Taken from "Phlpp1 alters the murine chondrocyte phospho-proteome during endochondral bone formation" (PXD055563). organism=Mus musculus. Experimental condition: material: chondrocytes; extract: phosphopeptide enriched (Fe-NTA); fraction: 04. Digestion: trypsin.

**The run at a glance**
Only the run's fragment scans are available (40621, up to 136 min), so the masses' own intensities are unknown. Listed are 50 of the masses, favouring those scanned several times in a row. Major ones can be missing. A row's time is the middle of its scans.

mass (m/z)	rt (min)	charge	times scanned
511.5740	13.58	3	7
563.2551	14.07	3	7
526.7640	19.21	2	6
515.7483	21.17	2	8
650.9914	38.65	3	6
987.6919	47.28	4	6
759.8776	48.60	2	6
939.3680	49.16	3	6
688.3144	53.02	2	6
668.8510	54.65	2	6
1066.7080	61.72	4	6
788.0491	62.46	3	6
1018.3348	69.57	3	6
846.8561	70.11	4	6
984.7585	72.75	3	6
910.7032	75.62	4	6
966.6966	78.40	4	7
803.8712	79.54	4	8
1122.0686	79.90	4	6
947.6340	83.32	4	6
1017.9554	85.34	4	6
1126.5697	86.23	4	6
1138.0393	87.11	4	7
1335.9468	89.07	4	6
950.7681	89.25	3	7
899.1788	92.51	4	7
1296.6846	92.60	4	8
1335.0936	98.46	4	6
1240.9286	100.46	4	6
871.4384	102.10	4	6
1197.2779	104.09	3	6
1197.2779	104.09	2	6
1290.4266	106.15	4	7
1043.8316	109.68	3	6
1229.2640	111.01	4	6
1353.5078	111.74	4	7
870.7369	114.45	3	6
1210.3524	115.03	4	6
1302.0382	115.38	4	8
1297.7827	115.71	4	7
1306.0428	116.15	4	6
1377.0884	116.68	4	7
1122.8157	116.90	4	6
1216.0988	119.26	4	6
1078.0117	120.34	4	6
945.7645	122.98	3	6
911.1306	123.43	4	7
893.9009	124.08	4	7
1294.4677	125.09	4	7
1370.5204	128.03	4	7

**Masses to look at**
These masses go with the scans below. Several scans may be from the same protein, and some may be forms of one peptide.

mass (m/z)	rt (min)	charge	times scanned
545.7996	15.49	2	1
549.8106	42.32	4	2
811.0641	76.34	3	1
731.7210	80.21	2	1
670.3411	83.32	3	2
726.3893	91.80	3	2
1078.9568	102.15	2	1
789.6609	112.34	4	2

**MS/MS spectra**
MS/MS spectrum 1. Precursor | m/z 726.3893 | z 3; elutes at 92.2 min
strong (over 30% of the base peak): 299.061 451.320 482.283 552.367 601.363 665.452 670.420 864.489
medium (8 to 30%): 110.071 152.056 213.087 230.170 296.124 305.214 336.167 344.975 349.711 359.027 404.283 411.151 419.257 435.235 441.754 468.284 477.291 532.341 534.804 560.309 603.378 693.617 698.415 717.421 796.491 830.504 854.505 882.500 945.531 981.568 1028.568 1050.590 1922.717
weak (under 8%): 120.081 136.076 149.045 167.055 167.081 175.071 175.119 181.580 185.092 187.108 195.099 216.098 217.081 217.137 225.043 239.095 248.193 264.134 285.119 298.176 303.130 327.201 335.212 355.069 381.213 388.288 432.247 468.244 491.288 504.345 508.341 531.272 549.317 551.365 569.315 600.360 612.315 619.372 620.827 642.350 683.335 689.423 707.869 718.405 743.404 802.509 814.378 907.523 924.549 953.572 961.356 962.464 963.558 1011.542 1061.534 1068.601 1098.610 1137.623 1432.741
Putative IDs:
* (+304.21)-NLS(+79.97)PPSVSSQMITK(+304.21) (prob. 99%)
Matched peaks: y1 451.320 | y2 552.367 | y3 665.452 | y4 796.491 | y5 924.549 | y7 1098.610 | b1 419.257 | b2 532.341 | y5-NH3 907.523 | b3-H3PO4 601.363 | b4-H3PO4 698.415 | b6-H3PO4 882.500 | b6-H2O 962.464 | b7-H3PO4 981.568 | b7-H2O 1061.534 | b8-H3PO4 1068.601 | a2 504.345 | SSQ-H2O internal 285.119 | SSQ internal 303.130 | PPSV internal 381.213 | PPSVS internal 468.244 | tag ion 305.214

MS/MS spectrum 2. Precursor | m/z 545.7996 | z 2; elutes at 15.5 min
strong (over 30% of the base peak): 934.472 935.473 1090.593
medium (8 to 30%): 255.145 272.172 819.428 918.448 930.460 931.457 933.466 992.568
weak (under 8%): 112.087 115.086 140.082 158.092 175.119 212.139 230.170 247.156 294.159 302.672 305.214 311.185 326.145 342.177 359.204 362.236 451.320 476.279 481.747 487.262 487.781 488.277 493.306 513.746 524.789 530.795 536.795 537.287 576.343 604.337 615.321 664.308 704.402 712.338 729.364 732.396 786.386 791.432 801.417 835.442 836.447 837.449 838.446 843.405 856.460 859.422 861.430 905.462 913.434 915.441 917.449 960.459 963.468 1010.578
Putative IDs:
* (+304.21)-GDARDPR (prob. 45%)
* something unlisted (prob. 55%)
Matched peaks: y1 175.119 | y2 272.172 | y6 729.364 | b1 362.236 | b4 704.402 | b5 819.428 | y1-NH3 158.092 | y2-NH3 255.145 | y6-NH3 712.338 | b5-H2O 801.417 | a5 791.432 | p-H2O++ 536.795 | p-NH3++ 537.287 | p 1090.593 | imm. R-NH3 112.087 | tag ion 305.214

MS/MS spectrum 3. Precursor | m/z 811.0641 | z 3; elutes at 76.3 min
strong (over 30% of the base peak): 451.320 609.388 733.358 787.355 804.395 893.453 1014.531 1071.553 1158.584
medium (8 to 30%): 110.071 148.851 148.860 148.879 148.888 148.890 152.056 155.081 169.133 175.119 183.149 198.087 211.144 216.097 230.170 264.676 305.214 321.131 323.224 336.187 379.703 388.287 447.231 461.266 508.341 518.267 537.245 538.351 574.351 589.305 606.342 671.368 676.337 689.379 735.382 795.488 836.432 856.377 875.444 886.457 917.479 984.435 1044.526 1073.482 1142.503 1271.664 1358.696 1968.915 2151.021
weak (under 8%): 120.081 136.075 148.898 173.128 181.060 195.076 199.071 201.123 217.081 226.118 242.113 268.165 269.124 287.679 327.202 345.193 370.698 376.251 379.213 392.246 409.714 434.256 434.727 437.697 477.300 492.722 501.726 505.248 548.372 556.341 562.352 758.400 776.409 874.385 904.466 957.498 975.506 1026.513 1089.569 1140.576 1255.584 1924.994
Putative IDs:
* (+304.21)-SS(+79.97)IDSQASLSGPLAGSAAGSGAR (prob. 95%)
Matched peaks: y1 175.119 | y5 447.231 | y6 518.267 | y7 589.305 | y8 676.337 | y9 733.358 | y10 804.395 | y11 917.479 | y12 1014.531 | y13 1071.553 | y14 1158.584 | y15 1271.664 | y16 1358.696 | b1 392.246 | b4 787.355 | b5 874.385 | b7 1073.482 | y14-H2O 1140.576 | b2-H3PO4 461.266 | b3-H3PO4 574.351 | b4-H3PO4 689.379 | b5-H3PO4 776.409 | b5-H2O 856.377 | b6-H3PO4 904.466 | b6-H2O 984.435 | b7-H3PO4 975.506 | b8-H2O 1142.503 | b9-H2O 1255.584 | GP internal 155.081 | SL-CO internal 173.128 | PL-CO internal 183.149 | SQ-H2O internal 198.087 | SL internal 201.123 | PL internal 211.144 | SQ internal 216.097 | SGP internal 242.113 | GPL internal 268.165 | tag ion 305.214

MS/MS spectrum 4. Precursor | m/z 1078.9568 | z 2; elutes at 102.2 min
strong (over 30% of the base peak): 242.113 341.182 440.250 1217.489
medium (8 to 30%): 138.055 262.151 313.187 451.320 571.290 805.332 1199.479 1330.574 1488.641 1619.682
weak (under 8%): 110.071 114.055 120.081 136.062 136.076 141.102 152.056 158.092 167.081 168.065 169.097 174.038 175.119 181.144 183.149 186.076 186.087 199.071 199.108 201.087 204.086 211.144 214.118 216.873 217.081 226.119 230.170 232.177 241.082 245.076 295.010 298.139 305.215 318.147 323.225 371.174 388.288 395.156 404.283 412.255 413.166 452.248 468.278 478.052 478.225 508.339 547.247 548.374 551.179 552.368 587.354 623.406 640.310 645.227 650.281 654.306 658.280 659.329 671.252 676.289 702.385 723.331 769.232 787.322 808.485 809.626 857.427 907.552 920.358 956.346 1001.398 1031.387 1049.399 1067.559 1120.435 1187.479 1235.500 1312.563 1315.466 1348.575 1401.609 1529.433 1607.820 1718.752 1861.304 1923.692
Putative IDs:
* (+42.01)-AQVVMSALPAEDEES(+79.97)SESR (prob. 95%)
Matched peaks: y1 175.119 | y2 262.151 | y4 478.225 | y5 645.227 | y11 1315.466 | b1 114.055 | b2 242.113 | b3 341.182 | b4 440.250 | b5 571.290 | y1-NH3 158.092 | y5-H3PO4 547.247 | y6-H3PO4 676.289 | y7-H3PO4 805.332 | y8-H3PO4 920.358 | y9-H3PO4 1049.399 | y10-H3PO4 1120.435 | y11-H3PO4 1217.489 | y12-H3PO4 1330.574 | y13-H3PO4 1401.609 | y14-H3PO4 1488.641 | y15-H3PO4 1619.682 | y16-H3PO4 1718.752 | b6-H2O 640.310 | a2 214.118 | a3 313.187 | a4 412.255 | PA-CO internal 141.102 | PA internal 169.097 | LP-CO internal 183.149 | SE-H2O internal 199.071 | AE internal 201.087 | LP internal 211.144 | SE internal 217.081 | ED internal 245.076 | PAE internal 298.139 | VMS internal 318.147 | PAED internal 413.166 | PAEDEE internal 671.252

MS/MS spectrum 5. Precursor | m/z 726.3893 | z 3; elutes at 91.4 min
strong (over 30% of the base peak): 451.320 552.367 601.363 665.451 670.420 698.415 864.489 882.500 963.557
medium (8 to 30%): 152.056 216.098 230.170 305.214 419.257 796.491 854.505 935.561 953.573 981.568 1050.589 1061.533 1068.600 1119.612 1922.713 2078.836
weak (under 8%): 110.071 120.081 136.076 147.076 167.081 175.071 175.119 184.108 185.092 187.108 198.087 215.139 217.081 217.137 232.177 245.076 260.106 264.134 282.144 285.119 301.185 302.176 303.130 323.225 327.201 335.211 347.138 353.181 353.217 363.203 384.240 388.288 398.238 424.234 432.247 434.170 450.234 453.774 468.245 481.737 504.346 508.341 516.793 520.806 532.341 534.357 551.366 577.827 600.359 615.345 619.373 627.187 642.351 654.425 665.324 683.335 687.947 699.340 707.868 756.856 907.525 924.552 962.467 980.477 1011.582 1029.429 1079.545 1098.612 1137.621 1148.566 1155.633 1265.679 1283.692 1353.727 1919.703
The same precursor as scan 1. The peaks in common include that scan's b1, b2, y1, y2, y3, y4, y5 and y7.
Putative IDs:
* (+304.21)-NLS(+79.97)PPSVSSQMITK(+304.21) (prob. 99%)
Matched peaks: y1 451.320 | y2 552.367 | y3 665.451 | y4 796.491 | y5 924.552 | y6 1011.582 | y7 1098.612 | b1 419.257 | b2 532.341 | b3 699.340 | b6 980.477 | b7 1079.545 | y2-H2O 534.357 | y5-NH3 907.525 | y5-H2O++ 453.774 | b3-H3PO4 601.363 | b4-H3PO4 698.415 | b6-H3PO4 882.500 | b6-H2O 962.467 | b7-H3PO4 981.568 | b7-H2O 1061.533 | b8-H3PO4 1068.600 | b8-H2O 1148.566 | b9-H3PO4 1155.633 | b10-H3PO4 1283.692 | a2 504.346 | SS-CO internal 147.076 | PS-H2O internal 167.081 | SS internal 175.071 | PS internal 185.092 | SV internal 187.108 | SQ-H2O internal 198.087 | IT internal 215.139 | SQ internal 216.098 | QM internal 260.106 | PPS-H2O internal 264.134 | PPS internal 282.144 | SSQ-H2O internal 285.119 | SSQ internal 303.130 | SQM internal 347.138 | SSQM internal 434.170 | PPSVS internal 468.245 | tag ion 305.214

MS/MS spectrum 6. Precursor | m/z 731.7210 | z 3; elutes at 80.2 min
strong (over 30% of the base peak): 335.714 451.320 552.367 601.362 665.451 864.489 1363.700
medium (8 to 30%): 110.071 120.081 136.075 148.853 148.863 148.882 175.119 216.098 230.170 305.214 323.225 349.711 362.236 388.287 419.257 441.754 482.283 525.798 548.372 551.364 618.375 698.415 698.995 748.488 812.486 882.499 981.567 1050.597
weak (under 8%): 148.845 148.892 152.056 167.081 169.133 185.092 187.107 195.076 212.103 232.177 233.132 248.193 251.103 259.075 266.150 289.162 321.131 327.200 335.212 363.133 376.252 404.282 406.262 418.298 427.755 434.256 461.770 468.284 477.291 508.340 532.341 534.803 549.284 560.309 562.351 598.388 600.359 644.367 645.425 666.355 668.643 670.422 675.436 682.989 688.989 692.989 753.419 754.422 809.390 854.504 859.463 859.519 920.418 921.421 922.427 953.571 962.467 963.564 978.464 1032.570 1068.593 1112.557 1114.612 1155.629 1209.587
Relative to scan 1, this peptide measures about 16.00 Da heavier. Shared peaks include scan 1's b1, b2, y1, y2 and y3. Moved by the same mass: that scan's y4 to 812.486, y7 to 1114.612.
Putative IDs:
* (+304.21)-NLS(+79.97)PPSVSSQM(+15.99)ITK(+304.21) (prob. 99%)
Matched peaks: y1 451.320 | y2 552.367 | y3 665.451 | y4 812.486 | y7 1114.612 | b1 419.257 | b2 532.341 | y4-CH4SO 748.488 | y5-H2O++ 461.770 | b3-H3PO4 601.362 | b4-H3PO4 698.415 | b6-H3PO4 882.499 | b6-H2O 962.467 | b7-H3PO4 981.567 | b8-H3PO4 1068.593 | b9-H3PO4 1155.629 | SQM(+15.99) internal 363.133 | tag ion 305.214

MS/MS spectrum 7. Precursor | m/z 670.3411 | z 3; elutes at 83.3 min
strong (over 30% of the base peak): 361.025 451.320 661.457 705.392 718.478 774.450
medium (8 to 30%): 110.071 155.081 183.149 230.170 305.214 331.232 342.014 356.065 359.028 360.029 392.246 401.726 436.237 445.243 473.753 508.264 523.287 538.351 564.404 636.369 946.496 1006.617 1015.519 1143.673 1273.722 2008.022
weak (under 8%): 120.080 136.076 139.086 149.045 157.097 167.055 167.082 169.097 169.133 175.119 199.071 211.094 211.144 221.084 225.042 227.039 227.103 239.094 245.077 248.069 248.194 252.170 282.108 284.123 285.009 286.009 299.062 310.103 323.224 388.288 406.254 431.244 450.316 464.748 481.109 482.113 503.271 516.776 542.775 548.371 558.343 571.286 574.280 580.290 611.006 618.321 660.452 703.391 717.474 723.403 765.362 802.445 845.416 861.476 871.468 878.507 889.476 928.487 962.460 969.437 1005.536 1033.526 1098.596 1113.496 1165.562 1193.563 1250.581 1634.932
Putative IDs:
* (+304.21)-SMLS(+79.97)PSGSC(+57.02)GPIK(+304.21) (prob. 95%)
Matched peaks: y1 451.320 | y2 564.404 | y3 661.457 | y3++ 331.232 | y4 718.478 | y5 878.507 | b1 392.246 | b2 523.287 | b3 636.369 | y5-NH3 861.476 | y5-NH3++ 431.244 | y7-NH3 1005.536 | y7-NH3++ 503.271 | b4-H3PO4 705.392 | b5-H3PO4 802.445 | b6-H3PO4 889.476 | b6-H2O 969.437 | b7-H3PO4 946.496 | b8-H3PO4 1033.526 | b8-H2O 1113.496 | b9-H3PO4 1193.563 | b10-H3PO4 1250.581 | GP internal 155.081 | PI-CO internal 183.149 | PI internal 211.144 | SC(+57.02) internal 248.069 | tag ion 305.214

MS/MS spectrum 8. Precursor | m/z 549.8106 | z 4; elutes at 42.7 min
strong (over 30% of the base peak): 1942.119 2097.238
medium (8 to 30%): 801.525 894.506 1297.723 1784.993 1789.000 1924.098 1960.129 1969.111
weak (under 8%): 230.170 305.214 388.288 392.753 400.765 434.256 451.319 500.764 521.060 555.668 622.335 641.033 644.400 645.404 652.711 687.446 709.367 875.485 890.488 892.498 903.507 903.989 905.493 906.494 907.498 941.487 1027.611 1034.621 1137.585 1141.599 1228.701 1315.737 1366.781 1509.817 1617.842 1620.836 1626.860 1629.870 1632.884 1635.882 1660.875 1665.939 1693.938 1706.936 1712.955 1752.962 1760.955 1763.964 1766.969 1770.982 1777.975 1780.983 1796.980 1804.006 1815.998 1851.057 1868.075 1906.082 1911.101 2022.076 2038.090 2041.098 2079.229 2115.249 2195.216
Putative IDs:
* (+304.21)-ESTSSK(+304.21)S(+79.97)PPRK(+304.21) (prob. 85%)
* something unlisted (prob. 15%)
Matched peaks: y1 451.319 | y4 801.525 | b1 434.256 | b3 622.335 | b4 709.367 | b6 1228.701 | y3-NH3 687.446 | y4-NH3++ 392.753 | b7-H3PO4 1297.723 | tag ion 305.214

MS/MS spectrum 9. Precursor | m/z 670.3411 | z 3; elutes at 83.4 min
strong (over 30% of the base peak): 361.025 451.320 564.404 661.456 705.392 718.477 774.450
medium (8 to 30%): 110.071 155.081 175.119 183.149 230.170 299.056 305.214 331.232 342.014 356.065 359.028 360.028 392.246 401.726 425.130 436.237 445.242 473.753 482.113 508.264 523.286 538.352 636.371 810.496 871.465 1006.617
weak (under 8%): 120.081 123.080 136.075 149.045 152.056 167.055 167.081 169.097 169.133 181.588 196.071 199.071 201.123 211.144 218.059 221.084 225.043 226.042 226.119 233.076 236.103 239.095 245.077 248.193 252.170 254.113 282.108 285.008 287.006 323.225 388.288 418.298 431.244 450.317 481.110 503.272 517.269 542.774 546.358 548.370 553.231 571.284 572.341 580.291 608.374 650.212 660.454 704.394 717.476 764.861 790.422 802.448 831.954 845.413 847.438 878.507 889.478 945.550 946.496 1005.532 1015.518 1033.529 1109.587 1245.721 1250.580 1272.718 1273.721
Same precursor as scan 7 and at about the same time. Shared peaks include scan 7's b2, b3, y1, y2, y3, y3++, y4 and y5.
Putative IDs:
* (+304.21)-SMLS(+79.97)PSGSC(+57.02)GPIK(+304.21) (prob. 99%)
Matched peaks: y1 451.320 | y2 564.404 | y3 661.456 | y3++ 331.232 | y4 718.477 | y5 878.507 | y8 1109.587 | b1 392.246 | b2 523.286 | b3 636.371 | y5-NH3++ 431.244 | y7-NH3 1005.532 | y7-NH3++ 503.272 | b4-H3PO4 705.392 | b5-H3PO4 802.448 | b6-H3PO4 889.478 | b7-H3PO4 946.496 | b8-H3PO4 1033.529 | b10-H3PO4 1250.580 | a3 608.374 | tag ion 305.214

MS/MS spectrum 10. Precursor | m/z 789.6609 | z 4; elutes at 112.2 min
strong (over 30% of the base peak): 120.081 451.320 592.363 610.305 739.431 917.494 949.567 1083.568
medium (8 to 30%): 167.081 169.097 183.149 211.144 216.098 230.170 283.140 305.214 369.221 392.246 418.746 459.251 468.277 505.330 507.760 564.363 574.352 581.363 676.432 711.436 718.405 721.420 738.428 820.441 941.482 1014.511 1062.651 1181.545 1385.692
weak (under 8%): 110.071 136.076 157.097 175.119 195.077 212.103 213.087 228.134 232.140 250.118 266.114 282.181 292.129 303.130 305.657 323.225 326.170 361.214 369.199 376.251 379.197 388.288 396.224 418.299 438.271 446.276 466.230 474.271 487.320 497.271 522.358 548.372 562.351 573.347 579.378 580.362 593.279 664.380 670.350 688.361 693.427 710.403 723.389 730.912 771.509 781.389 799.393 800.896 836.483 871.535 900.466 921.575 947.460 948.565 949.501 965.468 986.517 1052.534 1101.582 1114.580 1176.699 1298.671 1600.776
Putative IDs:
* (+304.21)-SLSFPILNPALSQSSQPS(+79.97)PPLPGSHGR (prob. 99%)
Matched peaks: y1 175.119 | y2 232.140 | y3 369.199 | y6 610.305 | y6++ 305.657 | y7 723.389 | y8 820.441 | y9 917.494 | y9++ 459.251 | y11 1181.545 | b1 392.246 | b2 505.330 | b3 592.363 | b4 739.431 | b5 836.483 | b6 949.567 | b7 1062.651 | b8 1176.699 | y6-NH3 593.279 | y9-NH3 900.466 | y10-H3PO4 986.517 | y11-H3PO4 1083.568 | y14-H3PO4 1385.692 | y16-H3PO4 1600.776 | y16-H3PO4++ 800.896 | y19-H3PO4++ 941.482 | b2-H2O 487.320 | b3-H2O 574.352 | b4-H2O 721.420 | a3 564.363 | a4 711.436 | a6 921.575 | PA internal 169.097 | PI-CO internal 183.149 | PI internal 211.144 | NP internal 212.103 | SQ internal 216.098 | LN internal 228.134 | PAL internal 282.181 | NPA internal 283.140 | SQS internal 303.130 | LNPA internal 396.224 | PILN internal 438.271 | PALSQ internal 497.271 | imm. H 110.071 | imm. F 120.081 | tag ion 305.214

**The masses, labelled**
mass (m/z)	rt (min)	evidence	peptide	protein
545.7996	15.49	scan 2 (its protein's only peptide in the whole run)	(+304.21)-GDARDPR (only a guess)	B3gat1, if the peptide is right (rests on one peptide)
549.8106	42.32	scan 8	(+304.21)-ESTSSK(+304.21)S(+79.97)PPRK(+304.21)	Gtf2i
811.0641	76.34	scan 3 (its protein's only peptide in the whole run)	(+304.21)-SS(+79.97)IDSQASLSGPLAGSAAGSGAR	Ccdc85c (rests on one peptide)
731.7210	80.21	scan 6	(+304.21)-NLS(+79.97)PPSVSSQM(+15.99)ITK(+304.21)	Rnf214
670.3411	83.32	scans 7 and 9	(+304.21)-SMLS(+79.97)PSGSC(+57.02)GPIK(+304.21)	Gtf2i
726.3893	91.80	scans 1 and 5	(+304.21)-NLS(+79.97)PPSVSSQMITK(+304.21)	Rnf214
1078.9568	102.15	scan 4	(+42.01)-AQVVMSALPAEDEES(+79.97)SESR	Gtf2i
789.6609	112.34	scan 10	(+304.21)-SLSFPILNPALSQSSQPS(+79.97)PPLPGSHGR	Rnf214

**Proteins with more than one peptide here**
- Scans 1, 5, 6 and 10: 2 peptides of RING finger protein 214 (Rnf214, Q8BFU3). These scans cover residues 46-59 and 483-509 of its 668 residues.
- Scans 4, 7, 8 and 9: 3 peptides of General transcription factor II-I (Gtf2i, Q9ESZ8). These scans cover residues 2-20, 207-219 and 817-827 of its 998 residues.